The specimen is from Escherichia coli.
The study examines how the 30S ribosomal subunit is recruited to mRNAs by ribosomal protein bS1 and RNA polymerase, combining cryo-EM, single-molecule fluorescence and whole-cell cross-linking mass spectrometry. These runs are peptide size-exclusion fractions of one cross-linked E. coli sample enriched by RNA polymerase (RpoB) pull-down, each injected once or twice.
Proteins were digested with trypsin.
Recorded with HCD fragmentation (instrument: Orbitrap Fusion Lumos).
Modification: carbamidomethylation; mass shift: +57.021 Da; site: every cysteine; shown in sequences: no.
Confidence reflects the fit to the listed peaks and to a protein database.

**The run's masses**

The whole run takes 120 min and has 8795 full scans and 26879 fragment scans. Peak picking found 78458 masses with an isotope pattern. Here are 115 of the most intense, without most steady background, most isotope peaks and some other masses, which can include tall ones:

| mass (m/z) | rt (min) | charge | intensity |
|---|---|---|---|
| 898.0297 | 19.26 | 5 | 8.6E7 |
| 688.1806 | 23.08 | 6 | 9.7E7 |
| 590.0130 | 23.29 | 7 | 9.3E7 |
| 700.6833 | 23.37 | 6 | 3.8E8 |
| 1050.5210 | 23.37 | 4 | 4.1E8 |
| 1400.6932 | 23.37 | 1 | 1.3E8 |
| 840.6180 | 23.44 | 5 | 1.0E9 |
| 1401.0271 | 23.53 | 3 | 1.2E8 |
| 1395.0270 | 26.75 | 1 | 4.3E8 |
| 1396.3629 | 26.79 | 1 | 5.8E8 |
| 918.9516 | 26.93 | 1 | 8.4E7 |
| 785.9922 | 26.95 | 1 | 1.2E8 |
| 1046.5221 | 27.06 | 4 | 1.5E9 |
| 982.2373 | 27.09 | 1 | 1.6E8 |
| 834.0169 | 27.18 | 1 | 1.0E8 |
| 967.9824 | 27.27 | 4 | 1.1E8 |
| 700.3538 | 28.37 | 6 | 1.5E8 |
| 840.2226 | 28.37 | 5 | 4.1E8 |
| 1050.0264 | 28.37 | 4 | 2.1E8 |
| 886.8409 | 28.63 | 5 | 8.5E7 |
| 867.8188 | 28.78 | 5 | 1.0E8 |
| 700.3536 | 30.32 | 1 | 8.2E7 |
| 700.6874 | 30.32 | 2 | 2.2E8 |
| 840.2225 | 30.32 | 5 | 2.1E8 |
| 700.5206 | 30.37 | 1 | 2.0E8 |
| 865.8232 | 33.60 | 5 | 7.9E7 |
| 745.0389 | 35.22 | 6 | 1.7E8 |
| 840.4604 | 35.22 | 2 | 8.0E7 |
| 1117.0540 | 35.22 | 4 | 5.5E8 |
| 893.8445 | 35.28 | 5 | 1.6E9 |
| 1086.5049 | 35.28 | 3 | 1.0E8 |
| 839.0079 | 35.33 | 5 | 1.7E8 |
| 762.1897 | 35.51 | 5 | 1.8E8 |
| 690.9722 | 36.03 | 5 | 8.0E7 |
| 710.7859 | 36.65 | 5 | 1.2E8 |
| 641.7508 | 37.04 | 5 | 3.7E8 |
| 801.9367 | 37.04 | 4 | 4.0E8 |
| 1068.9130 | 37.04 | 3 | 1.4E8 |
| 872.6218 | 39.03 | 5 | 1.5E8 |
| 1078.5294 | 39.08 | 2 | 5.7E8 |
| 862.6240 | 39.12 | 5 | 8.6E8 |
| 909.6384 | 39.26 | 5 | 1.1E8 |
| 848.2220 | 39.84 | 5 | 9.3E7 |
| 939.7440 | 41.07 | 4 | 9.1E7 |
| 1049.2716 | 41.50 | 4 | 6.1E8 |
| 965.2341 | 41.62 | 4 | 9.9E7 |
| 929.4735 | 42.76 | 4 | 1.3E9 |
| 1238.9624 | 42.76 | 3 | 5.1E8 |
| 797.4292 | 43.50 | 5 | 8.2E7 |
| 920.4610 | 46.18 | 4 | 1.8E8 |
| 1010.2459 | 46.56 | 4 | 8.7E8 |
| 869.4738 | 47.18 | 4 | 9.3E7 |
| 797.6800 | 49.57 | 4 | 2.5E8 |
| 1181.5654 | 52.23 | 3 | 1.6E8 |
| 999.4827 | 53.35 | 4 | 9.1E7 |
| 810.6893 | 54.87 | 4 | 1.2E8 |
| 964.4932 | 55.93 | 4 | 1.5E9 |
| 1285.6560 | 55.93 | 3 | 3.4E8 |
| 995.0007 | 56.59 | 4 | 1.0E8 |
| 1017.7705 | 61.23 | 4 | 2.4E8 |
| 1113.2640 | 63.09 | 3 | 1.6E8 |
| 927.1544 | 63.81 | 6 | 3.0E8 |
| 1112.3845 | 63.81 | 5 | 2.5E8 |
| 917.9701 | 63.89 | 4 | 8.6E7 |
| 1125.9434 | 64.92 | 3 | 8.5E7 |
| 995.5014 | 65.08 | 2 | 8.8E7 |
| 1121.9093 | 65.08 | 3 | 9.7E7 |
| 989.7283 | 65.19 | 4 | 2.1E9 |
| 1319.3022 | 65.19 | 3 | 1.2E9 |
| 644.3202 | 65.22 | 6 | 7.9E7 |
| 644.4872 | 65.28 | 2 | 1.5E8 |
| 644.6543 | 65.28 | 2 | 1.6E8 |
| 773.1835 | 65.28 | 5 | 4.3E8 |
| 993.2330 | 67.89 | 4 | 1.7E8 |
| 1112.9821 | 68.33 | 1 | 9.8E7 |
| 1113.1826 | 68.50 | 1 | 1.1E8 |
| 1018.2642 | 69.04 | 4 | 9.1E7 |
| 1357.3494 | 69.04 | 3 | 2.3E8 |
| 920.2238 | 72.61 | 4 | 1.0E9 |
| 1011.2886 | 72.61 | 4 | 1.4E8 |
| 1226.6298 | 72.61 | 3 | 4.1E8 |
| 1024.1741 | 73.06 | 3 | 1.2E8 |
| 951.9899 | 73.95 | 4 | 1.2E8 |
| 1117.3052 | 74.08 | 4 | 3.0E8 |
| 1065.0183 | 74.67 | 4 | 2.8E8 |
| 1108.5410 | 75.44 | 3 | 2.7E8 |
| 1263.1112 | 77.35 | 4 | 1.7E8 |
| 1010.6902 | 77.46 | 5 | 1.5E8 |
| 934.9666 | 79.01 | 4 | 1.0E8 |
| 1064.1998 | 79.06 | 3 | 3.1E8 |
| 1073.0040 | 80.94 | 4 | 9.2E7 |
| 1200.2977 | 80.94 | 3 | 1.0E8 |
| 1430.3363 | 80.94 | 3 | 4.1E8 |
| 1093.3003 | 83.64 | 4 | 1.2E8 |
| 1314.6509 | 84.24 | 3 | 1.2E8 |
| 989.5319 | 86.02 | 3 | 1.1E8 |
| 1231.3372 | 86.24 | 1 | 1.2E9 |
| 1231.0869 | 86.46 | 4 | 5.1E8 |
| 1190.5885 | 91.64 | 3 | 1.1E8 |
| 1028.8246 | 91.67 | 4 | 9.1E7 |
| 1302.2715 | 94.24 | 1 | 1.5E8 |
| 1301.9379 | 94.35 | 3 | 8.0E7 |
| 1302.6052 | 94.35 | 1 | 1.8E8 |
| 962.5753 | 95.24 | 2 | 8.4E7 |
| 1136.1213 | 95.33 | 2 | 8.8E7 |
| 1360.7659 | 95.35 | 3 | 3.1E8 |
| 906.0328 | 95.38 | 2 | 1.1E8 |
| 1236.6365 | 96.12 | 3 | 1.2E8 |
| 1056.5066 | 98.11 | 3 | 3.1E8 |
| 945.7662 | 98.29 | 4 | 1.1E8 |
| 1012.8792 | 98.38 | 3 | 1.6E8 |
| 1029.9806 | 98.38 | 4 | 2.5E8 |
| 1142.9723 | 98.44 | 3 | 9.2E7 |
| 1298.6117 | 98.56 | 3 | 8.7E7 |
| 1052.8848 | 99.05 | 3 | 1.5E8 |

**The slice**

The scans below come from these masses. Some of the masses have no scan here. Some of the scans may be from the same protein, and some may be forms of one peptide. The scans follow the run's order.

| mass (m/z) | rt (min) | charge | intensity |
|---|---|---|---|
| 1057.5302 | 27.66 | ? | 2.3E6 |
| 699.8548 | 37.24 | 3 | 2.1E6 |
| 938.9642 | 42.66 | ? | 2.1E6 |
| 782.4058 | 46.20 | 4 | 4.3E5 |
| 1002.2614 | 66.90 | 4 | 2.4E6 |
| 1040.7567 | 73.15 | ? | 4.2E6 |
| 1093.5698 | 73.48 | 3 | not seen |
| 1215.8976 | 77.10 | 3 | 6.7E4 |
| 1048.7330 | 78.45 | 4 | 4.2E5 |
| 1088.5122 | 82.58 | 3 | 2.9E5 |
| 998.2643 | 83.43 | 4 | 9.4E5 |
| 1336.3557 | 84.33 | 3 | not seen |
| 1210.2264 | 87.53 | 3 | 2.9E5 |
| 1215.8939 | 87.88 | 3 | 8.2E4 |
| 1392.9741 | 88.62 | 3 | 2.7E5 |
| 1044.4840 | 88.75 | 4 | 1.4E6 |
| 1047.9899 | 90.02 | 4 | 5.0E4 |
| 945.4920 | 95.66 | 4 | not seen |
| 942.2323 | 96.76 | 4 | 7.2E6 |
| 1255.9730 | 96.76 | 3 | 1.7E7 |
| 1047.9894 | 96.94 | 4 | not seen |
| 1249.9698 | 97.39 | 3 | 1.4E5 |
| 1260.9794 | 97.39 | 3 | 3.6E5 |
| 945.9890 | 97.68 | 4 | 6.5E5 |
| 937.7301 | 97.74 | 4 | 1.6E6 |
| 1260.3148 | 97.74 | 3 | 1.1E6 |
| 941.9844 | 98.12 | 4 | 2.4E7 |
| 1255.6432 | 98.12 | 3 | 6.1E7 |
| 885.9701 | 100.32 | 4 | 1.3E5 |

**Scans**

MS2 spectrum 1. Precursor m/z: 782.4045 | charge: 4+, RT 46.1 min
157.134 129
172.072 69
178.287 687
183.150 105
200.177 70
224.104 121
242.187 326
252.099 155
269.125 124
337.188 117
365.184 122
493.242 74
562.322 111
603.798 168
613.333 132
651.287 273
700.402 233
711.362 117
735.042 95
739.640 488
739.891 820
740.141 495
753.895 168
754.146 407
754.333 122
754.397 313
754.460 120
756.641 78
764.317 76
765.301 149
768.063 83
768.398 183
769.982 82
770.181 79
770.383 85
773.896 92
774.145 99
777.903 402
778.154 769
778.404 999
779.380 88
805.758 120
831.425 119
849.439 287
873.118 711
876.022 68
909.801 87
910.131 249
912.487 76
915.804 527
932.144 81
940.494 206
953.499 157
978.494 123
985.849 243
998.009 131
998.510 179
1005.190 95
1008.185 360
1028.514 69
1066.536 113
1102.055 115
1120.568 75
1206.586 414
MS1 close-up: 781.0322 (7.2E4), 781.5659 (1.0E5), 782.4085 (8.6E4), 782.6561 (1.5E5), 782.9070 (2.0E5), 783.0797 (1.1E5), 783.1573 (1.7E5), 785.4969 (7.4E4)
Ion assignments:
172.072 b2
252.099 b3-NH3
269.125 b3
365.184 b4-NH3
493.242 b5-NH3
562.322 y6
603.798 y12^2+
711.362 y21^3+
735.042 y22^3+
739.640 y29^4+
739.891 y29^4+ 13C
740.141 y29^4+ 13C2
753.895 y30^4+
754.146 y30^4+ 13C
754.397 y30^4+ 13C2
768.063 y23^3+
768.398 y23^3+ 13C
777.903 parent-H2O^4+
778.154 parent-NH3^4+
778.404 parent-NH3^4+ 13C
805.758 y24^3+
831.425 y9
849.439 y25^3+
873.118 y26^3+
915.804 y27^3+
940.494 y19^2+
953.499 y28^3+
978.494 y10
985.849 y29^3+
998.009 y20^2+
998.510 y20^2+ 13C
1066.536 y21^2+
1102.055 y22^2+
1206.586 y12
Match: NGPLQAMLVAHDGPVLGLHPMFGPDSGSLAK - 99%
Source protein: T-protein (tyrA, P07023)

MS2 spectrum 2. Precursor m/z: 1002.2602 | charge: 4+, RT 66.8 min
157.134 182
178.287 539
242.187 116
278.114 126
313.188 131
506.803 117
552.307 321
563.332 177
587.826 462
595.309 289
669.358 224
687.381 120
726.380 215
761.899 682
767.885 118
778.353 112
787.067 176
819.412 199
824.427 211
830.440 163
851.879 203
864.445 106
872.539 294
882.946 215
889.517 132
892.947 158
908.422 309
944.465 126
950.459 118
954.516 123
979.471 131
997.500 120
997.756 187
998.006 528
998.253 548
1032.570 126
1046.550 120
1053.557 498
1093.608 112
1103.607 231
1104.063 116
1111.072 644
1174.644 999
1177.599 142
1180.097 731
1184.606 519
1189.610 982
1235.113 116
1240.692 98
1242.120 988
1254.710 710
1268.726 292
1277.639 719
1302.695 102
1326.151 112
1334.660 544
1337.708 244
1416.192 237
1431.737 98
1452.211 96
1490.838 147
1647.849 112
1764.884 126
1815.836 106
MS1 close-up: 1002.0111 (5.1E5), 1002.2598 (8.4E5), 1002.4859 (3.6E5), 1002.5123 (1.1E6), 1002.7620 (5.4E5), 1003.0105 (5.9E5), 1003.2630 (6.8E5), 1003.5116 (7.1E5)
Ion assignments: none
Match: no peptide assigned

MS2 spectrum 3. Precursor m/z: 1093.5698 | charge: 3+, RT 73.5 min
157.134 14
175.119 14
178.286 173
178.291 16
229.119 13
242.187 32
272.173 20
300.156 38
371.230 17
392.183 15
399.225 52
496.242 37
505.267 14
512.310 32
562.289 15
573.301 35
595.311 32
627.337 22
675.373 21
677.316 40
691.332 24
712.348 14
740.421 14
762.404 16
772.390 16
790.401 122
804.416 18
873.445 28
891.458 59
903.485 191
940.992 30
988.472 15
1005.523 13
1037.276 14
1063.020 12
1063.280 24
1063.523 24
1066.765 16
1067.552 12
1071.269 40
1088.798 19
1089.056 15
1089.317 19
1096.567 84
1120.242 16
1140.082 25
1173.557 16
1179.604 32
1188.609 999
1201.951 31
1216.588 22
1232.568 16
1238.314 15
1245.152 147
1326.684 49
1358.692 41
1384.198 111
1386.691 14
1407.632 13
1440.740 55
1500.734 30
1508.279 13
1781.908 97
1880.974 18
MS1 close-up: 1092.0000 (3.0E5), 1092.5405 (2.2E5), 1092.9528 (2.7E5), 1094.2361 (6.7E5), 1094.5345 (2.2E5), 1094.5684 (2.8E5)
Ion assignments:
175.119 y1
229.119 b2
300.156 b3
371.230 a4
392.183 internal IDY
399.225 b4
496.242 internal PSPVD
505.267 internal IDYL
512.310 b5
573.301 y5
595.311 internal PSPVDV
627.337 b6
762.404 a7
772.390 b7-H2O
790.401 b7
873.445 y8
891.458 y17^2+
903.485 b8
940.992 y18^2+
988.472 y9
1096.567 y21^2+
1140.082 y22^2+
1179.604 y23-H2O^2+
1188.609 y23^2+
1216.588 y11
1245.152 y24^2+
1326.684 y25^2+
1384.198 y26^2+
1386.691 y13
1440.740 y27^2+
1500.734 y14
1781.908 y17
1880.974 y18
Match: LDAVIDYLPSPVDVPAINGILDDGKDTPAER - 99%
Source protein: Elongation factor G (fusA, P0A6N0)

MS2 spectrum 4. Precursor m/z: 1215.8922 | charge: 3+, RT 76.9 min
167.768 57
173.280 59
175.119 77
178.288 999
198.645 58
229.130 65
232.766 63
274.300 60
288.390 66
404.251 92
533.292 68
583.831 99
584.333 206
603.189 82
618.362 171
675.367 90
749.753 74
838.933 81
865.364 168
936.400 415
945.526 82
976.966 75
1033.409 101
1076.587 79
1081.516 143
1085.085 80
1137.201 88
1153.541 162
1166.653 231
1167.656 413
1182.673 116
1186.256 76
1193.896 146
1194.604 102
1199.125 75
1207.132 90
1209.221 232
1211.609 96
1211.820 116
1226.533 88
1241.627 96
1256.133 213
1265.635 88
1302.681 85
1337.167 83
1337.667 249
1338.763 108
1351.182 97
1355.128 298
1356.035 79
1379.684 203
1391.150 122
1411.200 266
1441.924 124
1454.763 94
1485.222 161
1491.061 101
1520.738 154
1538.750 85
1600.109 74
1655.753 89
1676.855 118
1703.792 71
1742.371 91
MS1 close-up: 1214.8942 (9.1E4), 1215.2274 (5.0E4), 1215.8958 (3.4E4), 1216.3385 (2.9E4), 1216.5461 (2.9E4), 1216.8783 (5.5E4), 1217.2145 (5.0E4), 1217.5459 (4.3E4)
Ion assignments:
404.251 y4
533.292 y5
675.367 y7
838.933 y16^2+
865.364 b8
936.400 b9
1081.516 y10
1194.604 y11
1265.635 y12
1355.128 y26^2+
1379.684 y13
1676.855 y16
Match: AMLEAMM[Oxidation]AAPVGDDVYGDDPTVNALQDYAAELSGK isolated at M+1 - 35%; or AMLEAM[Oxidation]MAAPVGDDVYGDDPTVNALQDYAAELSGK isolated at M+1 - 35%; or AM[Oxidation]LEAMMAAPVGDDVYGDDPTVNALQDYAAELSGK isolated at M+1 - 15%
The doubt is over which residue is modified.
Source protein: Low specificity L-threonine aldolase (ltaE, P58319)

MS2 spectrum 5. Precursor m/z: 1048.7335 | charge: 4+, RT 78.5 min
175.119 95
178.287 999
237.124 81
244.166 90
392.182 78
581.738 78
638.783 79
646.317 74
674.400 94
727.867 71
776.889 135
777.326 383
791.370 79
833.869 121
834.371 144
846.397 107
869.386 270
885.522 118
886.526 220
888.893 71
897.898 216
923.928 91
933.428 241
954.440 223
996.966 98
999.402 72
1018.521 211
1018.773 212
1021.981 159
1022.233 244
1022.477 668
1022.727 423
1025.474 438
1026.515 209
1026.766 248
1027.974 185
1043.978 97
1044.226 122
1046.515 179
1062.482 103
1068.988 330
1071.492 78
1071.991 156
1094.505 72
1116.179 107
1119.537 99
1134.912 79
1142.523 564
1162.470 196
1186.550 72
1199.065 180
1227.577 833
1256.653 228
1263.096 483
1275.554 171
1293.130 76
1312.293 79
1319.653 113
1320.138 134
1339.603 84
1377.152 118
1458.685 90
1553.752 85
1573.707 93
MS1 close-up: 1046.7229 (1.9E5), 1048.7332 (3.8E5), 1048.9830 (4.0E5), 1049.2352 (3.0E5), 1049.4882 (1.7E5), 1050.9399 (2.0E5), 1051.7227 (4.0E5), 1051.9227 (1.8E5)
Ion assignments:
175.119 y1
392.182 internal LYD
581.738 b10^2+
646.317 y5
777.326 b13^2+
833.869 b14^2+
834.371 b14^2+ 13C
846.397 y7
869.386 b15^2+
888.893 b16-H2O^2+
897.898 b16^2+
933.428 y8
954.440 b17^2+
996.966 y16^2+
999.402 b9
1025.474 y17^2+
1027.974 b18^2+
1043.978 parent-H2O^4+
1044.226 parent-NH3^4+
1046.515 y9
1062.482 b19-H2O^2+
1068.988 y18^2+
1071.492 b19^2+
1071.991 b19^2+ 13C
1142.523 y19^2+
1162.470 b10
1199.065 y20^2+
1227.577 y21^2+
1256.653 y11
1263.096 y22^2+
1275.554 b11
1339.603 b35^3+
1377.152 y24^2+
1458.685 y25^2+
1553.752 y13
Match: EGTPHVM[Oxidation]CAYLYDLAGLFSGFYEHCPILSAENEEVR isolated at M+1 - 95%
Source protein: Arginine--tRNA ligase (argS, Q8XCH2)

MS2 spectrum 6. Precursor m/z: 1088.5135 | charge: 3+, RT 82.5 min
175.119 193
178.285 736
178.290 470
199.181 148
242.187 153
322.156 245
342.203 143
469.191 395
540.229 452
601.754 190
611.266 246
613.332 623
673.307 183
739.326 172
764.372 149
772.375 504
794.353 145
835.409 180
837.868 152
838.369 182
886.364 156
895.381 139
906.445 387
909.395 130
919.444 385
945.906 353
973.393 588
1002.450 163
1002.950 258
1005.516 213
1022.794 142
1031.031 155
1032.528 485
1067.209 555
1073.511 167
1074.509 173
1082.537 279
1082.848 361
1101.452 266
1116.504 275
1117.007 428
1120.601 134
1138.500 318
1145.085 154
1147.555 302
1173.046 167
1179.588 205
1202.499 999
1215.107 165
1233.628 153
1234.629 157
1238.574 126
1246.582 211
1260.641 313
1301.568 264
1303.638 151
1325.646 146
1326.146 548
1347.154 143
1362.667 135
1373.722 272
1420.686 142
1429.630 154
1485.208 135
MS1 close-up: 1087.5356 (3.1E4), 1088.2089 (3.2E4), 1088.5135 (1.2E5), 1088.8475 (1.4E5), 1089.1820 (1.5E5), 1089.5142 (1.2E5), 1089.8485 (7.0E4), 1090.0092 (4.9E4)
Ion assignments:
175.119 y1
1031.031 y18^2+
1082.848 parent-NH3^3+
1145.085 y20^2+
1260.641 y11
1303.638 y23^2+
1347.154 y24^2+
1373.722 y12
1420.686 y25^2+
1485.208 y26^2+
Match: MYEFSDMAEVESTLEQLAN[Deamidated]REDGPFVVR - 35%; or anything else - 65%
Source protein: UPF0502 protein YceH (yceH, P29217), if the peptide is right

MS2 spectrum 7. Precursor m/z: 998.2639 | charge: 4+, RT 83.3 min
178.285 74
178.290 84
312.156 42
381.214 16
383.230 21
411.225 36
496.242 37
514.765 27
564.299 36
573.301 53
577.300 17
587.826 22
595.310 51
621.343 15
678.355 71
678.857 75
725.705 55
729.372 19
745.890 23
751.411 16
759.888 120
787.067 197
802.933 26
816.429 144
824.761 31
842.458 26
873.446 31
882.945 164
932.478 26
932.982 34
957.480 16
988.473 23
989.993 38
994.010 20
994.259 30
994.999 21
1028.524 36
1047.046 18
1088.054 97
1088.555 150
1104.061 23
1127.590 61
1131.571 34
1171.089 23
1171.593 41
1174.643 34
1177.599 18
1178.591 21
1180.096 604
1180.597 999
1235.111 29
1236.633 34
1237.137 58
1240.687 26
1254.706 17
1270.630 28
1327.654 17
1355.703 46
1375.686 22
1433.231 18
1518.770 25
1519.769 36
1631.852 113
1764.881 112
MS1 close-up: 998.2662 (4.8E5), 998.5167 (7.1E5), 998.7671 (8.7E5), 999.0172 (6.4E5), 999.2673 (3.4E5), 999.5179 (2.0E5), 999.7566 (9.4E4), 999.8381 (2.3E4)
Ion assignments:
312.156 internal PVD
381.214 internal PSPV
411.225 internal PVDV
496.242 internal PSPVD
514.765 b10^2+
564.299 b11^2+
573.301 y5
595.310 internal PSPVDV
678.355 b13^2+
678.857 b13^2+ 13C
725.705 y21^3+
729.372 b7
759.888 b14^2+
787.067 y23^3+
816.429 y7
824.761 y24^3+
842.458 b8
873.446 y8
882.945 y17^2+
932.478 y18^2+
932.982 y18^2+ 13C
957.480 b9
988.473 y9
989.993 y19^2+
994.010 parent-NH3^4+
994.259 parent-NH3^4+ 13C
1028.524 b10
1088.054 y21^2+
1088.555 y21^2+ 13C
1127.590 b11
1131.571 y22^2+
1171.089 y23-H2O^2+
1171.593 y23-NH3^2+
1180.096 y23^2+
1180.597 y23^2+ 13C
1236.633 y24^2+
1237.137 y24^2+ 13C
1240.687 b12
1355.703 b13
1375.686 y26^2+
1518.770 b14
1519.769 b14 13C
1631.852 b15
1764.881 y17
Match: NKGVQAMLDAVIDYLPSPVDVPAIN[Ammonia-loss]GILDDGKDTPAER - 35%; or anything else - 65%
Source protein: Elongation factor G (fusA, P0A6N0), if the peptide is right

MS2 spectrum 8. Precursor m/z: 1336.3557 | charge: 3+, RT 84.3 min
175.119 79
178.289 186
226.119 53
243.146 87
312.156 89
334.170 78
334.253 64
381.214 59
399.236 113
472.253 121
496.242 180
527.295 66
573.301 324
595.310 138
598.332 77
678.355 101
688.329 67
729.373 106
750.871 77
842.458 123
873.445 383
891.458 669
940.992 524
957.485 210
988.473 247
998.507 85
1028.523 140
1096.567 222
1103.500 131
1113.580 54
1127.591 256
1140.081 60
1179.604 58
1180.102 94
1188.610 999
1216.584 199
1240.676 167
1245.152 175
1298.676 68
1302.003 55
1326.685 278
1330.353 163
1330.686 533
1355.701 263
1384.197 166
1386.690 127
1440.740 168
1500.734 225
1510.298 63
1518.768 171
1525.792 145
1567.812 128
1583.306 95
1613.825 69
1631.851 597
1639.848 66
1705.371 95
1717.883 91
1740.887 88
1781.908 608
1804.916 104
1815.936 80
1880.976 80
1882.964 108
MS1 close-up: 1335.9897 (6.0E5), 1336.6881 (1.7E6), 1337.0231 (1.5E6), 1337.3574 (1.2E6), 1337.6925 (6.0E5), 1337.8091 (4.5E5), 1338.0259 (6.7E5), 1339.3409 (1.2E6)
Relative to scan 3, the neutral mass is about 728.36 Da heavier. The peaks in common include scan 3's y18^2+, y21^2+, y22^2+, y23^2+, y24^2+, y25^2+, y26^2+ and y27^2+. Shifted by that mass: that scan's b2 to 957.485 (b9 here), b3 to 1028.523 (b10 here), b4 to 1127.591 (b11 here), b5 to 1240.676 (b12 here), b6 to 1355.701 (b13 here).
Ion assignments:
175.119 y1
226.119 b2-NH3
243.146 b2
312.156 internal PVD
381.214 internal PSPV
399.236 b4
472.253 y4
496.242 internal PSPVD
527.295 b5
573.301 y5
595.310 internal PSPVDV
598.332 b6
678.355 b13^2+
688.329 y6
729.373 b7
750.871 y14^2+
842.458 b8
873.445 y8
891.458 y17^2+
940.992 y18^2+
957.485 b9
988.473 y9
998.507 y19^2+
1028.523 b10
1096.567 y21^2+
1103.500 y10
1113.580 b21^2+
1127.591 b11
1140.081 y22^2+
1179.604 y23-H2O^2+
1180.102 y23-NH3^2+
1188.610 y23^2+
1216.584 y11
1240.676 b12
1245.152 y24^2+
1326.685 y25^2+
1330.353 parent-H2O^3+
1330.686 parent-NH3^3+
1355.701 b13
1384.197 y26^2+
1386.690 y13
1440.740 y27^2+
1500.734 y14
1510.298 b29^2+
1518.768 b14
1525.792 y29^2+
1567.812 b30^2+
1583.306 y30^2+
1613.825 y15
1631.851 b15
1639.848 y31^2+
1705.371 y32^2+
1717.883 b33^2+
1740.887 y33^2+
1781.908 y17
1804.916 y34^2+
1815.936 b17
1880.976 y18
1882.964 y36^2+
Match: NKGVQAMLDAVIDYLPSPVDVPAINGILDDGKDTPAER - 99%
Source protein: Elongation factor G (fusA, P0A6N0)

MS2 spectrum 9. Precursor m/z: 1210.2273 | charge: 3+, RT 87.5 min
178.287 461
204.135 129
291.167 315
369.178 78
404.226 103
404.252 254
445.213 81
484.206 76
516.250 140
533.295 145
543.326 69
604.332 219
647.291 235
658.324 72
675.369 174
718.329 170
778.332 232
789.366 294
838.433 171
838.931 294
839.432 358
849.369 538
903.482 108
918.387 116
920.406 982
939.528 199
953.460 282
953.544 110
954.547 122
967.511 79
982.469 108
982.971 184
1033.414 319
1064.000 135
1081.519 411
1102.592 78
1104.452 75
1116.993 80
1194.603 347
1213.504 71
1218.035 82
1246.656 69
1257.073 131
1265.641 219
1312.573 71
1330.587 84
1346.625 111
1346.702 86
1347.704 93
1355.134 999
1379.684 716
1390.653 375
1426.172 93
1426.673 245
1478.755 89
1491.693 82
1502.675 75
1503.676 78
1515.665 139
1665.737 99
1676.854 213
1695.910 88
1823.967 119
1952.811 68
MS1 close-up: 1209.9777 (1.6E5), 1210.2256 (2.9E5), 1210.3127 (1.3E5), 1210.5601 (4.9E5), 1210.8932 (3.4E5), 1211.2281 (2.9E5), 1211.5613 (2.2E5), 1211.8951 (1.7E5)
Ion assignments:
204.135 y2
291.167 y3
369.178 internal PVGD
404.252 y4
445.213 b4
484.206 internal PVGDD
516.250 b5
533.295 y5
604.332 y6
647.291 b6
675.369 y7
778.332 b7
838.433 y8
838.931 y16^2+
839.432 y16^2+ 13C
849.369 b8
920.406 b9
953.460 y9
982.469 y19^2+
982.971 y19^2+ 13C
1064.000 y20^2+
1081.519 y10
1194.603 y11
1257.073 y24^2+
1265.641 y12
1346.625 y26-NH3^2+
1355.134 y26^2+
1379.684 y13
1390.653 y27^2+
1426.172 y28^2+
1426.673 y28^2+ 13C
1478.755 y14
1491.693 y29^2+
1502.675 b15
1503.676 b15 13C
1665.737 b16
1676.854 y16
1952.811 b19
Match: AMLEAMMAAPVGDDVYGDDPTVNALQDYAAELSGK - 99%
Source protein: Low specificity L-threonine aldolase (ltaE, P58319)

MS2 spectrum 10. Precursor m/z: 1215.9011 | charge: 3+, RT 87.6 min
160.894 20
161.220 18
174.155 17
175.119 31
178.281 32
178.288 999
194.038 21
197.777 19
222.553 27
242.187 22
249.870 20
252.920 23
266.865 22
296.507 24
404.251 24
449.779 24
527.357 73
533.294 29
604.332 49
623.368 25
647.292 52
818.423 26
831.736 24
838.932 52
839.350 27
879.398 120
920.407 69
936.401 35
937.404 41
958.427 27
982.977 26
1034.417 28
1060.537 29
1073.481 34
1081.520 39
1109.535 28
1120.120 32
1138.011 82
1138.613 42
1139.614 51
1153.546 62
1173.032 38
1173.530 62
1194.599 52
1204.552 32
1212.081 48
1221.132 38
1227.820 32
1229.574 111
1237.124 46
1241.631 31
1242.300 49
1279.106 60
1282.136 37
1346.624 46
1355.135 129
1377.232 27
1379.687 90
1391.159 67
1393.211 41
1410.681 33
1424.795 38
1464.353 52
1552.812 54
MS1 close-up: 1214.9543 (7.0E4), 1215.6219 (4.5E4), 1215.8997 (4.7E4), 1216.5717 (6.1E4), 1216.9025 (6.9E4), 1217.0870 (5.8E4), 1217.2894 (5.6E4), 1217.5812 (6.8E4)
Ion assignments:
404.251 y4
533.294 y5
604.332 y6
647.292 b6
838.932 y16^2+
936.401 b9
937.404 b9 13C
1081.520 y10
1194.599 y11
1346.624 y26-NH3^2+
1355.135 y26^2+
1379.687 y13
Match: AMLEAMM[Oxidation]AAPVGDDVYGDDPTVNALQDYAAELSGK isolated at M+1 - 85%; or anything else - 15%
Source protein: Low specificity L-threonine aldolase (ltaE, P58319)

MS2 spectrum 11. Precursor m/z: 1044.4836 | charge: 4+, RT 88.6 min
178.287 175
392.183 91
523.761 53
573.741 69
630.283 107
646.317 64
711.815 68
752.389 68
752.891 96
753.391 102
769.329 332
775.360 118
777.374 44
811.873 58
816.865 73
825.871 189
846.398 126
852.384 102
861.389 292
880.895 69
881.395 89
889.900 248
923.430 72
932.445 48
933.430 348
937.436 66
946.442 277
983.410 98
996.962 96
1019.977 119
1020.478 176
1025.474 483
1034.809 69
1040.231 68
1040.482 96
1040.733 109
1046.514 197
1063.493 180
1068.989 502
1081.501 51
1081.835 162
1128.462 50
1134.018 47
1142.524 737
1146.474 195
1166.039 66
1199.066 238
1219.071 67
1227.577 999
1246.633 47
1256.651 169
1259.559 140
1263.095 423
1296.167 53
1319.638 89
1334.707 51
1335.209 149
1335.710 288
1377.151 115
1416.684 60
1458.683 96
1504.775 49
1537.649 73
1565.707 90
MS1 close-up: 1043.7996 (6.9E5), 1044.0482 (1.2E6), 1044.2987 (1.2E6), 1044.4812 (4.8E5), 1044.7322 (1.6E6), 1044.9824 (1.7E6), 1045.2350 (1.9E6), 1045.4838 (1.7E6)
Ion assignments:
392.183 internal LYD
523.761 y9^2+
573.741 b10^2+
630.283 b11^2+
646.317 y5
711.815 b12^2+
769.329 b13^2+
775.360 y6
777.374 y13^2+
816.865 b14-H2O^2+
825.871 b14^2+
846.398 y7
852.384 b15-H2O^2+
861.389 b15^2+
880.895 b16-H2O^2+
881.395 b16-H2O^2+ 13C
889.900 b16^2+
923.430 y15^2+
933.430 y8
937.436 b17-H2O^2+
946.442 b17^2+
983.410 b9
996.962 y16^2+
1019.977 b18^2+
1020.478 b18^2+ 13C
1025.474 y17^2+
1040.231 parent-NH3^4+
1040.482 parent-NH3^4+ 13C
1040.733 parent-NH3^4+ 13C2
1046.514 y9
1063.493 b19^2+
1068.989 y18^2+
1081.501 b28^3+
1081.835 b28^3+ 13C
1128.462 b10-H2O
1134.018 y19-NH3^2+
1142.524 y19^2+
1146.474 b10
1199.066 y20^2+
1219.071 y21-NH3^2+
1227.577 y21^2+
1256.651 y11
1259.559 b11
1263.095 y22^2+
1319.638 y23^2+
1377.151 y24^2+
1416.684 y12
1458.683 y25^2+
1537.649 b13
Match: EGTPHVMCAYLYDLAGLFSGFYEHCPILSAENEEVR - 99%
Source protein: Arginine--tRNA ligase (argS, Q8XCH2)

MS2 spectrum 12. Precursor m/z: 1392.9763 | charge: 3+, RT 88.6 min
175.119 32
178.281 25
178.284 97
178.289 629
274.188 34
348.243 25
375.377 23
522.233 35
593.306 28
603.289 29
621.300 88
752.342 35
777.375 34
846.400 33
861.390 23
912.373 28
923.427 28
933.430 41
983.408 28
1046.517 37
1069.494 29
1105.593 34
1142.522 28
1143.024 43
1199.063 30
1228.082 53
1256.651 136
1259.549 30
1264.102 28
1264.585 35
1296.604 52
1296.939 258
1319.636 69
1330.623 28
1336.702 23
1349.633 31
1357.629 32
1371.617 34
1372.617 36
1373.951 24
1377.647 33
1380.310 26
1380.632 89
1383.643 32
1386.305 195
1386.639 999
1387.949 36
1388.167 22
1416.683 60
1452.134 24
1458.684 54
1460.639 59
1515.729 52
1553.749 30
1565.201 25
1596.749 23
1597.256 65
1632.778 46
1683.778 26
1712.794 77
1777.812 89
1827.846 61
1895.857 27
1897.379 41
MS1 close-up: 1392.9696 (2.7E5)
Ion assignments:
175.119 y1
274.188 y2
522.233 b5
593.306 a6
603.289 b6-H2O
621.300 b6
752.342 b7
777.375 y13^2+
846.400 y7
861.390 b15^2+
912.373 b8
923.427 y15^2+
933.430 y8
983.408 b9
1046.517 y9
1142.522 y19^2+
1143.024 y19^2+ 13C
1199.063 y20^2+
1256.651 y11
1259.549 b11
1296.604 y33^3+
1296.939 y33^3+ 13C
1319.636 y23^2+
1386.305 parent-H2O^3+
1386.639 parent-NH3^3+
1416.683 y12
1458.684 y25^2+
1553.749 y13
1565.201 b27^2+
1596.749 y27^2+
1597.256 y27^2+ 13C
1777.812 y30^2+
1827.846 y15-H2O
Match: EGTPHVMCAYLYDLAGLFSGFYEHCPILSAENEEVR isolated at M+2 - 99%
Source protein: Arginine--tRNA ligase (argS, Q8XCH2)

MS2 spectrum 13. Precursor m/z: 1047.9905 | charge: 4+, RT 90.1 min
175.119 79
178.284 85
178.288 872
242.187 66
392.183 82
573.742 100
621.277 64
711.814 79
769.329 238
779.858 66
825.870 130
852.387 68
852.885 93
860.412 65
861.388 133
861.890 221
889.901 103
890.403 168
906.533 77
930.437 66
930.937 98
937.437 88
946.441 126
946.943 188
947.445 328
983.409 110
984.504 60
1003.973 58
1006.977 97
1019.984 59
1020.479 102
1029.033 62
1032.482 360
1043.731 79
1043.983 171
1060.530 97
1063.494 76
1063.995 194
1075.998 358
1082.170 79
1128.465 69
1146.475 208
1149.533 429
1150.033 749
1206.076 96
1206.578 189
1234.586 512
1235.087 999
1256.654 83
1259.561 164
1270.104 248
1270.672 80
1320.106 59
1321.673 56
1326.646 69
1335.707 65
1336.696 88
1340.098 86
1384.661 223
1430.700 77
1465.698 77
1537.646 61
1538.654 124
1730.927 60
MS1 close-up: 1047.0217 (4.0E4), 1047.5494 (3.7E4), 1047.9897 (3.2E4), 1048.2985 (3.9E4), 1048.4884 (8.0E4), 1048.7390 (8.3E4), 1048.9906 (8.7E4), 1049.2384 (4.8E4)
Ion assignments:
175.119 y1
392.183 internal LYD
573.742 b10^2+
621.277 b11-H2O^2+
711.814 b12^2+
769.329 b13^2+
825.870 b14^2+
852.387 b15-H2O^2+
852.885 b15-H2O^2+ 13C
860.412 y7
861.388 b15^2+
861.890 b15^2+ 13C
889.901 b16^2+
890.403 b16^2+ 13C
930.437 y15^2+
930.937 y15^2+ 13C
937.437 b17-H2O^2+
946.441 b17^2+
946.943 b17^2+ 13C
947.445 y8
983.409 b9
1003.973 y16^2+
1019.984 b18^2+
1020.479 b18^2+ 13C
1032.482 y17^2+
1043.731 parent-NH3^4+
1043.983 parent-NH3^4+ 13C
1060.530 y9
1063.494 b19^2+
1075.998 y18^2+
1128.465 b10-H2O
1146.475 b10
1149.533 y19^2+
1150.033 y19^2+ 13C
1206.076 y20^2+
1206.578 y20^2+ 13C
1234.586 y21^2+
1235.087 y21^2+ 13C
1259.561 b11
1270.104 y22^2+
1270.672 y11
1326.646 y23^2+
1430.700 y12
1465.698 y25^2+
1537.646 b13
Match: EGTPHVMCAYLYDLAGLFSGFYEHCPILSAE[Methyl]NEEVR - 30%; or EGTPHVMCAYLYDLAGLFSGFYEHCPILSAENE[Methyl]EVR - 30%; or EGTPHVMCAYLYDLAGLFSGFYEHCPILSAENEE[Methyl]VR - 30%; or anything else - 10%
The doubt is over which residue is modified.
Source protein: Arginine--tRNA ligase (argS, Q8XCH2)

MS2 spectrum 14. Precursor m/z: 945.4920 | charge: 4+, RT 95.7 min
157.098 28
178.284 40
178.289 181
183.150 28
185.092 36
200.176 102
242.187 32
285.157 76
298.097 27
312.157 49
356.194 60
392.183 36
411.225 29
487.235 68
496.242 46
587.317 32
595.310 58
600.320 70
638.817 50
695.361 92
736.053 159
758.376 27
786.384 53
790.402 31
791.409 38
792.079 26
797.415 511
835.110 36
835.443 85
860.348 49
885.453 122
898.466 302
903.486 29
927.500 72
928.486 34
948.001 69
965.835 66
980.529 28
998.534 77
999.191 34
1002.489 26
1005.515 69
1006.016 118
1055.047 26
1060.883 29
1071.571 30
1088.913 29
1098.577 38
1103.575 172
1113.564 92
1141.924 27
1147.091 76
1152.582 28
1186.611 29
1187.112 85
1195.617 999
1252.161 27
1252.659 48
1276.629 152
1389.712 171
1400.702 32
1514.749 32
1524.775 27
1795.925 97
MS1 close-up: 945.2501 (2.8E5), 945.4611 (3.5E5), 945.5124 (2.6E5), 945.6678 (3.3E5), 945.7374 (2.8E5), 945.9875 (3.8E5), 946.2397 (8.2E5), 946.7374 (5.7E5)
Ion assignments:
157.098 b2
185.092 internal PS
285.157 b3
312.157 internal PVD
356.194 b4
392.183 internal IDY
411.225 internal PVDV
487.235 b5
496.242 internal PSPVD
587.317 y5
595.310 internal PSPVDV
600.320 b6
736.053 y21^3+
786.384 b8
797.415 y23^3+
835.110 y24^3+
835.443 y24^3+ 13C
885.453 b9
898.466 y17^2+
948.001 y18^2+
980.529 b10-H2O
998.534 b10
1002.489 y9
1005.515 y19^2+
1006.016 y19^2+ 13C
1055.047 y20^2+
1103.575 y21^2+
1113.564 b11
1141.924 y32^3+
1147.091 y22^2+
1186.611 y23-H2O^2+
1187.112 y23-NH3^2+
1195.617 y23^2+
1252.161 y24^2+
1252.659 y24^2+ 13C
1276.629 b12
1389.712 b13
1400.702 y13
1514.749 y14
1795.925 y17
Match: GVQAMLDAVIDYLPSPVDVPAINGILDDGKDTPAE[Methyl]R - 80%; or anything else - 20%
Source protein: Elongation factor G (fusA, P0A6N0), if the peptide is right

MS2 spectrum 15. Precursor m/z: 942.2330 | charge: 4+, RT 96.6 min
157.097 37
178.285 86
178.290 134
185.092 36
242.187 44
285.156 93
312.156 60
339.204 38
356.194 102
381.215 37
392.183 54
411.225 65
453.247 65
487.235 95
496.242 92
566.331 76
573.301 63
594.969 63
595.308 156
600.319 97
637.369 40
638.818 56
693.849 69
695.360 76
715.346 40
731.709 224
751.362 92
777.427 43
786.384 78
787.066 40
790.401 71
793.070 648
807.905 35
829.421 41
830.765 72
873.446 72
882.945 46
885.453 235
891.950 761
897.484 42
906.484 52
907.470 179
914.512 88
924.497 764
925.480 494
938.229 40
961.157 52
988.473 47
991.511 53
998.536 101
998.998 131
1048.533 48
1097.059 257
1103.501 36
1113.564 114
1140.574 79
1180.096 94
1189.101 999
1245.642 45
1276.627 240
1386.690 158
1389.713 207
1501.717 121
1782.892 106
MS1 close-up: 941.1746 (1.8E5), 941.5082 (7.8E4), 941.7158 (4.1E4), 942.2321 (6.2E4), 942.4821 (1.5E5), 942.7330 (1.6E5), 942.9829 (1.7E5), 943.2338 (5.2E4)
Against scan 8, the neutral mass is about 241.14 Da lighter. Recurring here: scan 8's y5, y8, y9, y10 and y13.
Ion assignments:
157.097 b2
185.092 internal PS
285.156 b3
312.156 internal PVD
356.194 b4
381.215 internal PSPV
392.183 internal IDY
411.225 internal PVDV
487.235 b5
496.242 internal PSPVD
573.301 y5
594.969 y17^3+
595.308 internal PSPVDV
600.319 b6
693.849 y13^2+
715.346 b7
731.709 y21^3+
751.362 y14^2+
786.384 b8
793.070 y23^3+
807.905 y15^2+
830.765 y24^3+
873.446 y8
882.945 y17-H2O^2+
885.453 b9
891.950 y17^2+
961.157 y27^3+
988.473 y9
998.536 b10
998.998 y19^2+
1048.533 y20^2+
1097.059 y21^2+
1103.501 y10
1113.564 b11
1140.574 y22^2+
1180.096 y23-H2O^2+
1189.101 y23^2+
1245.642 y24^2+
1276.627 b12
1386.690 y13
1389.713 b13
1501.717 y14
1782.892 y17
Match: GVQAMLDAVIDYLPSPVDVPAIN[Deamidated]GILDDGKDTPAER - 99%
Source protein: Elongation factor G (fusA, P0A6N0)

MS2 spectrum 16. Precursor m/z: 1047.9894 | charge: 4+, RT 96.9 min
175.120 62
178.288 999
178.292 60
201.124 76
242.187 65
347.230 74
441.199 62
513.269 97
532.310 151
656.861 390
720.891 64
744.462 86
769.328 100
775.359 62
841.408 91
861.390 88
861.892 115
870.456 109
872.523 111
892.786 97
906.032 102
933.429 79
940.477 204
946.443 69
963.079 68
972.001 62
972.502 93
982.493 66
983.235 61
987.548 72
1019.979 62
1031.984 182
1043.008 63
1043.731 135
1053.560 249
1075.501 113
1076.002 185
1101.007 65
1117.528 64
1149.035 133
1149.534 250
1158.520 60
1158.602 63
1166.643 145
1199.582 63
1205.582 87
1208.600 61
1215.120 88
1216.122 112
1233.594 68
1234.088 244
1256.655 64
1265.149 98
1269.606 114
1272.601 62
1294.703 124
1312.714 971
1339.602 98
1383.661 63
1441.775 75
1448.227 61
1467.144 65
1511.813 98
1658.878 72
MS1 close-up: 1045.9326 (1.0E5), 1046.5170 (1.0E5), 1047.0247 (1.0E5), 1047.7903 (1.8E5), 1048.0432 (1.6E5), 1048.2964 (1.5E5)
Ion assignments:
175.120 y1
769.328 b13^2+
775.359 y6
861.390 b15^2+
861.892 b15^2+ 13C
933.429 y8
946.443 b17^2+
1019.979 b18^2+
1043.731 parent-NH3^4+
1076.002 y18^2+
1149.534 y19^2+
1256.655 y11
1467.144 b25^2+
Match: EGTPHVMCAYLYDLAGLFSGFYE[Methyl]HCPILSAENEEVR - 35%; or anything else - 65%
Source protein: Arginine--tRNA ligase (argS, Q8XCH2), if the peptide is right

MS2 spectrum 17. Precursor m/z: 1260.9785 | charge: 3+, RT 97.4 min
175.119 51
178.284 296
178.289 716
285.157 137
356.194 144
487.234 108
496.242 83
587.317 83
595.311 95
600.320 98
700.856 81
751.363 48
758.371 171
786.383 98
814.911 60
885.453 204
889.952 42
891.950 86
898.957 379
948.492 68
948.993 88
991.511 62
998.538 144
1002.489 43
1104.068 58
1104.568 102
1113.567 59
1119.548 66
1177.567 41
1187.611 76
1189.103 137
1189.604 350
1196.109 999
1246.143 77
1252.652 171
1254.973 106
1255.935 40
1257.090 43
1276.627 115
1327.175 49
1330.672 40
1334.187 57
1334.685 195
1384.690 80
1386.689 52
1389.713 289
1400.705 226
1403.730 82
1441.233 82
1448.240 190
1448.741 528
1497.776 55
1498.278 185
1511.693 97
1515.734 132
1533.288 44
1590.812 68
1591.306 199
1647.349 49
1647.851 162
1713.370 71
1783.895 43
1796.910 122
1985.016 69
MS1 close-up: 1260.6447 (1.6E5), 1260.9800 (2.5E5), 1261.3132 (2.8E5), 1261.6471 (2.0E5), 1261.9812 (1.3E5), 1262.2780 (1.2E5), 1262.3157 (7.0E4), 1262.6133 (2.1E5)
Ion assignments:
175.119 y1
285.157 b3
356.194 b4
487.234 b5
496.242 internal PSPVD
595.311 internal PSPVDV
600.320 b6
786.383 b8
885.453 b9
948.993 y18^2+
998.538 b10
1104.568 y21^2+
1113.567 b11
1187.611 y23-H2O^2+
1254.973 parent-H2O^3+
1276.627 b12
1334.685 y25^2+
1386.689 y13
1389.713 b13
1448.741 y27^2+
1498.278 y28^2+
1591.306 y30^2+
1647.851 y31^2+
1713.370 y32^2+
Match: GVQAMLDAVIDYLPSPVDVP[Oxidation]AINGILDDGKDTPAER - 30%; or anything else - 70%
Source protein: Elongation factor G (fusA, P0A6N0), if the peptide is right

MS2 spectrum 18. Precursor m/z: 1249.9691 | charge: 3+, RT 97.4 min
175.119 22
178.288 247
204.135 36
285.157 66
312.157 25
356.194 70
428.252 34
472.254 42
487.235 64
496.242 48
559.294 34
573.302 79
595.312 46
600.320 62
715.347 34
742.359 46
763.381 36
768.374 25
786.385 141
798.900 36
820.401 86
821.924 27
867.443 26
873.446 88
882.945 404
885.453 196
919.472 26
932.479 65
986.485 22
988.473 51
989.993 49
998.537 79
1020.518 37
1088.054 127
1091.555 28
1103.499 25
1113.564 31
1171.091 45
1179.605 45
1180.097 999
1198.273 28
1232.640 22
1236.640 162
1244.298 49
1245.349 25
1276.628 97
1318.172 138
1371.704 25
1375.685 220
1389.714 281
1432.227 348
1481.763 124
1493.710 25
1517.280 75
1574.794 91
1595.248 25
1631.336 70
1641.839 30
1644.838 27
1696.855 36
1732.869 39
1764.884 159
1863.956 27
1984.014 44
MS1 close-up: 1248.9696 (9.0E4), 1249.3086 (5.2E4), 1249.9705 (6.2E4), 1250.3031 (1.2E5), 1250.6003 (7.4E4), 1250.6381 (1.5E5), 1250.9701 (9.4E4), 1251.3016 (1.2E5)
Relative to scan 15, this peptide measures about 18.02 Da lighter. Recurring here: scan 15's b10, b11, b12, b13, y5, y8, y9 and y10. Moved by the same mass, divided by the ion's charge: scan 15's y14^2+ to 742.359, y15^2+ to 798.900, y17 to 1764.884, y17^2+ to 882.945, y19^2+ to 989.993.
Ion assignments:
175.119 y1
285.157 b3
312.157 internal PVD
356.194 b4
472.254 y4
487.235 b5
496.242 internal PSPVD
573.302 y5
595.312 internal PSPVDV
600.320 b6
715.347 b7
742.359 y14^2+
768.374 b8-H2O
786.385 b8
798.900 y15^2+
867.443 b9-H2O
873.446 y8
882.945 y17^2+
885.453 b9
932.479 y18^2+
988.473 y9
989.993 y19^2+
998.537 b10
1088.054 y21^2+
1103.499 y10
1113.564 b11
1171.091 y23-H2O^2+
1180.097 y23^2+
1236.640 y24^2+
1244.298 parent-NH3^3+
1276.628 b12
1318.172 y25^2+
1371.704 b13-H2O
1375.685 y26^2+
1389.714 b13
1432.227 y27^2+
1481.763 y28^2+
1517.280 y29^2+
1574.794 y30^2+
1631.336 y31^2+
1696.855 y32^2+
1764.884 y17
1863.956 y18
1984.014 b19
Match: GVQAMLDAVIDYLPSPVDVPAIN[Ammonia-loss]GILDDGKDTPAER - 70%; or anything else - 30%
Source protein: Elongation factor G (fusA, P0A6N0), if the peptide is right

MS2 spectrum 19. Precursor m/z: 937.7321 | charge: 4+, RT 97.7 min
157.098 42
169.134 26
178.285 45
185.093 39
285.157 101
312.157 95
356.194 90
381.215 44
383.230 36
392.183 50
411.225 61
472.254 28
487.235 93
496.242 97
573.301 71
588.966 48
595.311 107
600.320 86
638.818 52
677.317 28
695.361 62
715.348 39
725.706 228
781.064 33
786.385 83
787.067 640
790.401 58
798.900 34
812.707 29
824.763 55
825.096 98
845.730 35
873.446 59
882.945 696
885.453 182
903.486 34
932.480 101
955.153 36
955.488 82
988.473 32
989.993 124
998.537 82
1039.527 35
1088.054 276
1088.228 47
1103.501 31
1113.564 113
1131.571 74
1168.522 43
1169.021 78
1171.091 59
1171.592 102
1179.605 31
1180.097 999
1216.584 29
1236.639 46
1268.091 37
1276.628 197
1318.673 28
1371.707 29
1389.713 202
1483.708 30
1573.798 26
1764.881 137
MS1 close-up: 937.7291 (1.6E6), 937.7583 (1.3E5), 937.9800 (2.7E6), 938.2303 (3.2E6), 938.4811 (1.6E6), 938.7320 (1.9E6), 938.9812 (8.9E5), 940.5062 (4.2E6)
Compared with scan 15, this peptide measures about 18.00 Da lighter. Shared peaks include that scan's b10, b11, b12, b13, y5, y8, y9 and y10. Shifted by that mass, divided by the ion's charge: that scan's y14 to 1483.708, y15^2+ to 798.900, y17 to 1764.881, y17^2+ to 882.945, y17^3+ to 588.966.
Ion assignments:
157.098 b2
185.093 internal PS
285.157 b3
312.157 internal PVD
356.194 b4
381.215 internal PSPV
392.183 internal IDY
411.225 internal PVDV
472.254 y4
487.235 b5
496.242 internal PSPVD
573.301 y5
588.966 y17^3+
595.311 internal PSPVDV
600.320 b6
715.348 b7
725.706 y21^3+
786.385 b8
787.067 y23^3+
798.900 y15^2+
824.763 y24^3+
825.096 y24^3+ 13C
873.446 y8
882.945 y17^2+
885.453 b9
932.480 y18^2+
955.153 y27^3+
955.488 y27^3+ 13C
988.473 y9
989.993 y19^2+
998.537 b10
1039.527 y20^2+
1088.054 y21^2+
1103.501 y10
1113.564 b11
1131.571 y22^2+
1171.091 y23-H2O^2+
1171.592 y23-NH3^2+
1180.097 y23^2+
1216.584 y11
1236.639 y24^2+
1276.628 b12
1371.707 b13-H2O
1389.713 b13
1483.708 y14
1573.798 b15
1764.881 y17
Match: GVQAMLDAVIDYLPSPVDVPAIN[Ammonia-loss]GILDDGKDTPAER - 70%; or anything else - 30%
Source protein: Elongation factor G (fusA, P0A6N0), if the peptide is right

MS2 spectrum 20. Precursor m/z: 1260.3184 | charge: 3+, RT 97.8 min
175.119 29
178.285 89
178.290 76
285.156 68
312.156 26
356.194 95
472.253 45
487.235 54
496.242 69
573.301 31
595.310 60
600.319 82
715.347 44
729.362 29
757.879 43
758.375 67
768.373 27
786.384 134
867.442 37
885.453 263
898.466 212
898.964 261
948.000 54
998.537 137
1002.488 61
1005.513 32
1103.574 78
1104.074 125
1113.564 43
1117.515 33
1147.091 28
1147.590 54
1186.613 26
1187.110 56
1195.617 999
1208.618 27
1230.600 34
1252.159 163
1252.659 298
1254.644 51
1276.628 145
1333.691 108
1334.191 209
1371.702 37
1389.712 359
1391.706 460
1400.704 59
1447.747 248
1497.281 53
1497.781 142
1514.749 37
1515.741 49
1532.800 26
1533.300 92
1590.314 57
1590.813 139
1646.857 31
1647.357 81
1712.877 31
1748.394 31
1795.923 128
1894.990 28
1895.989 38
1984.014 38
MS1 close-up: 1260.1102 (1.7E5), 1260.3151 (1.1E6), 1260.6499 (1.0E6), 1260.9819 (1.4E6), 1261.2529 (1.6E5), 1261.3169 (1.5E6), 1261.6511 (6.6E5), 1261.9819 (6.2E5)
Ion assignments: none
Match: no peptide assigned

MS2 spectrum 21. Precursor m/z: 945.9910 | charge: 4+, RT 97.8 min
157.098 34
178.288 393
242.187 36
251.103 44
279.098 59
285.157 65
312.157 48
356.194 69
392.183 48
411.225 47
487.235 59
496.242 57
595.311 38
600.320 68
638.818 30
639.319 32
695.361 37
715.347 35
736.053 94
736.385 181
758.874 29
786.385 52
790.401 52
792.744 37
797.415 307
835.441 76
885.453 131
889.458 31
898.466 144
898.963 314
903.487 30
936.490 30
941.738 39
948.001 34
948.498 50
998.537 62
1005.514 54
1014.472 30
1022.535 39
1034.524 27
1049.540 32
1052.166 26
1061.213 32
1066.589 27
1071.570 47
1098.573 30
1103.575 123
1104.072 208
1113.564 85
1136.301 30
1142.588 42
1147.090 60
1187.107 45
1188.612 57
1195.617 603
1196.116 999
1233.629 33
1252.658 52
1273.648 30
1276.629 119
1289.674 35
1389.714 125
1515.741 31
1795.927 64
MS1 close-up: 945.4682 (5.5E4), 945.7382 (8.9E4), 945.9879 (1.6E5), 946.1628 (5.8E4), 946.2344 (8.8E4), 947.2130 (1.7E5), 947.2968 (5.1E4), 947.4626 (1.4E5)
Ion assignments: none
Match: no confident match

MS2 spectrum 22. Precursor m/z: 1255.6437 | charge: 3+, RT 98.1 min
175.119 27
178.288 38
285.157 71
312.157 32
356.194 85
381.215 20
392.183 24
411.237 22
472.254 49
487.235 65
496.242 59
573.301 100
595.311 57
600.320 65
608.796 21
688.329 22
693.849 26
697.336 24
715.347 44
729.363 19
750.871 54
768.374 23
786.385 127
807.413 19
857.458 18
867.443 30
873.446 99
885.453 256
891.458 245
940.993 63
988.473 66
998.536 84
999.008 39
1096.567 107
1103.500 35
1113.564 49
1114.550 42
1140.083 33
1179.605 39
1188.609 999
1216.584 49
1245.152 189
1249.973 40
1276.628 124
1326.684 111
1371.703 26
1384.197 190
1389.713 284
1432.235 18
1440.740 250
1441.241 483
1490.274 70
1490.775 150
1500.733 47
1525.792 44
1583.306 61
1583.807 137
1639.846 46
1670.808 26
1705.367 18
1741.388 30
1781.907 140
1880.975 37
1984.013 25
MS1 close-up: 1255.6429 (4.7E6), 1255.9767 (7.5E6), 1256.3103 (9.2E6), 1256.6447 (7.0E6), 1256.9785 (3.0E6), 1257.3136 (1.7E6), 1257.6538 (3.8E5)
Against scan 15, this peptide measures about 0.99 Da lighter. The peaks in common include that scan's b11, b12, b13, y5, y8, y9, y10 and y13^2+. Moved by the same mass, divided by the ion's charge: that scan's y14 to 1500.733, y14^2+ to 750.871, y15^2+ to 807.413, y17 to 1781.907, y17^2+ to 891.458.
Ion assignments:
175.119 y1
285.157 b3
312.157 internal PVD
356.194 b4
381.215 internal PSPV
392.183 internal IDY
472.254 y4
487.235 b5
496.242 internal PSPVD
573.301 y5
595.311 internal PSPVDV
600.320 b6
608.796 y11^2+
688.329 y6
693.849 y13^2+
697.336 b7-H2O
715.347 b7
750.871 y14^2+
768.374 b8-H2O
786.385 b8
807.413 y15^2+
857.458 a9
867.443 b9-H2O
873.446 y8
885.453 b9
891.458 y17^2+
940.993 y18^2+
988.473 y9
998.536 b10
1096.567 y21^2+
1103.500 y10
1113.564 b11
1140.083 y22^2+
1179.605 y23-H2O^2+
1188.609 y23^2+
1216.584 y11
1245.152 y24^2+
1249.973 parent-NH3^3+
1276.628 b12
1326.684 y25^2+
1371.703 b13-H2O
1384.197 y26^2+
1389.713 b13
1432.235 y27-NH3^2+
1440.740 y27^2+
1441.241 y27^2+ 13C
1490.274 y28^2+
1490.775 y28^2+ 13C
1500.733 y14
1525.792 y29^2+
1583.306 y30^2+
1583.807 y30^2+ 13C
1639.846 y31^2+
1705.367 y32^2+
1781.907 y17
1880.975 y18
1984.013 b19
Match: GVQAMLDAVIDYLPSPVDVPAINGILDDGKDTPAER - 99%
Source protein: Elongation factor G (fusA, P0A6N0)

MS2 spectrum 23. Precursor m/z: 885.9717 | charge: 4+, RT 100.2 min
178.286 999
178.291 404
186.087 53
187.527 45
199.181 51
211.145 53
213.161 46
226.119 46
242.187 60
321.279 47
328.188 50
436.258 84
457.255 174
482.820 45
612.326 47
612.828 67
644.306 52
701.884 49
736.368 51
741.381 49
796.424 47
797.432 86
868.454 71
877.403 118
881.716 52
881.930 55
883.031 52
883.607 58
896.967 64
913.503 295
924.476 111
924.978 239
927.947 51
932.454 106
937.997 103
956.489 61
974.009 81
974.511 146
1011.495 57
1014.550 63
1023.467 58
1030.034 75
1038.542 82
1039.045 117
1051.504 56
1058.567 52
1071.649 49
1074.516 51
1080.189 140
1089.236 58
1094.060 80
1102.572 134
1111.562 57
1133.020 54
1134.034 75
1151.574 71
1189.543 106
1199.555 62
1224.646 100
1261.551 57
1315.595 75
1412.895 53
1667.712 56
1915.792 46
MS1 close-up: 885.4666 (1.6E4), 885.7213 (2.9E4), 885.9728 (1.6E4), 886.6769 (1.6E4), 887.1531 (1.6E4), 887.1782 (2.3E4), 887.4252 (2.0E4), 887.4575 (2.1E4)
Ion assignments: none
Match: no reliable match

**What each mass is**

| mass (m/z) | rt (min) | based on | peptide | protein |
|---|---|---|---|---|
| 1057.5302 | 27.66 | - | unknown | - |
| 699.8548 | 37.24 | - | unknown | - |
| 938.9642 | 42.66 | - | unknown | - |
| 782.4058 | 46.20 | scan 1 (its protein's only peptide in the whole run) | NGPLQAMLVAHDGPVLGLHPMFGPDSGSLAK | tyrA (rests on one peptide) |
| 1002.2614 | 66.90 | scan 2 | unknown | - |
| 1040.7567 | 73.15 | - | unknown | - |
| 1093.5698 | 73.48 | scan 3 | LDAVIDYLPSPVDVPAINGILDDGKDTPAER | fusA |
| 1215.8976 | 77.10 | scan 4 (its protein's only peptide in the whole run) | AMLEAMM[Oxidation]AAPVGDDVYGDDPTVNALQDYAAELSGK isolated at M+1 (site uncertain) | ltaE (rests on one peptide) |
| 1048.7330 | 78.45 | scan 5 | EGTPHVM[Oxidation]CAYLYDLAGLFSGFYEHCPILSAENEEVR isolated at M+1 | argS |
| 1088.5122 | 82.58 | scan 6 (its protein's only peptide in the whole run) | MYEFSDMAEVESTLEQLAN[Deamidated]REDGPFVVR (only a guess) | yceH, if the peptide is right (rests on one peptide) |
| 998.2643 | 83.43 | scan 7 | NKGVQAMLDAVIDYLPSPVDVPAIN[Ammonia-loss]GILDDGKDTPAER (only a guess) | fusA, if the peptide is right |
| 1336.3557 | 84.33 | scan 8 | NKGVQAMLDAVIDYLPSPVDVPAINGILDDGKDTPAER | fusA |
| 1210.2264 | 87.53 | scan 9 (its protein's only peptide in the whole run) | AMLEAMMAAPVGDDVYGDDPTVNALQDYAAELSGK | ltaE (rests on one peptide) |
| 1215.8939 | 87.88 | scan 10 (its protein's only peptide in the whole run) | AMLEAMM[Oxidation]AAPVGDDVYGDDPTVNALQDYAAELSGK isolated at M+1 | ltaE (rests on one peptide) |
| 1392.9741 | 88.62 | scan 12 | EGTPHVMCAYLYDLAGLFSGFYEHCPILSAENEEVR isolated at M+2 | argS |
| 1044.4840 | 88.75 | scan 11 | EGTPHVMCAYLYDLAGLFSGFYEHCPILSAENEEVR | argS |
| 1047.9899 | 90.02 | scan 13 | EGTPHVMCAYLYDLAGLFSGFYEHCPILSAE[Methyl]NEEVR (site uncertain) | argS |
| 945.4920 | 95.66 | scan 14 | GVQAMLDAVIDYLPSPVDVPAINGILDDGKDTPAE[Methyl]R (uncertain) | fusA, if the peptide is right |
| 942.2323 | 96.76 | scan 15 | GVQAMLDAVIDYLPSPVDVPAIN[Deamidated]GILDDGKDTPAER | fusA |
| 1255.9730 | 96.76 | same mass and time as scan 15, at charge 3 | GVQAMLDAVIDYLPSPVDVPAIN[Deamidated]GILDDGKDTPAER | fusA |
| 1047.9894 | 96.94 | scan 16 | EGTPHVMCAYLYDLAGLFSGFYE[Methyl]HCPILSAENEEVR (only a guess) | argS, if the peptide is right |
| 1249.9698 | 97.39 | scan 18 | GVQAMLDAVIDYLPSPVDVPAIN[Ammonia-loss]GILDDGKDTPAER (uncertain) | fusA, if the peptide is right |
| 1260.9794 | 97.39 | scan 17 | GVQAMLDAVIDYLPSPVDVP[Oxidation]AINGILDDGKDTPAER (only a guess) | fusA, if the peptide is right |
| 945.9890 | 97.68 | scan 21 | unknown | - |
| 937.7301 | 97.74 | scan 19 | GVQAMLDAVIDYLPSPVDVPAIN[Ammonia-loss]GILDDGKDTPAER (uncertain) | fusA, if the peptide is right |
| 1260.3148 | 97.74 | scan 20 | unknown | - |
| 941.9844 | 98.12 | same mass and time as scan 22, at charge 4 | GVQAMLDAVIDYLPSPVDVPAINGILDDGKDTPAER | fusA |
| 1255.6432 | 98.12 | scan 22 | GVQAMLDAVIDYLPSPVDVPAINGILDDGKDTPAER | fusA |
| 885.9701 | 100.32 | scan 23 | unknown | - |

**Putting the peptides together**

- Scans 3, 8, 15 and 22: 3 peptides of Elongation factor G (fusA, P0A6N0). These scans cover residues 272-309 of its 704 residues. Scans 7, 14, 17, 18 and 19 may belong here too.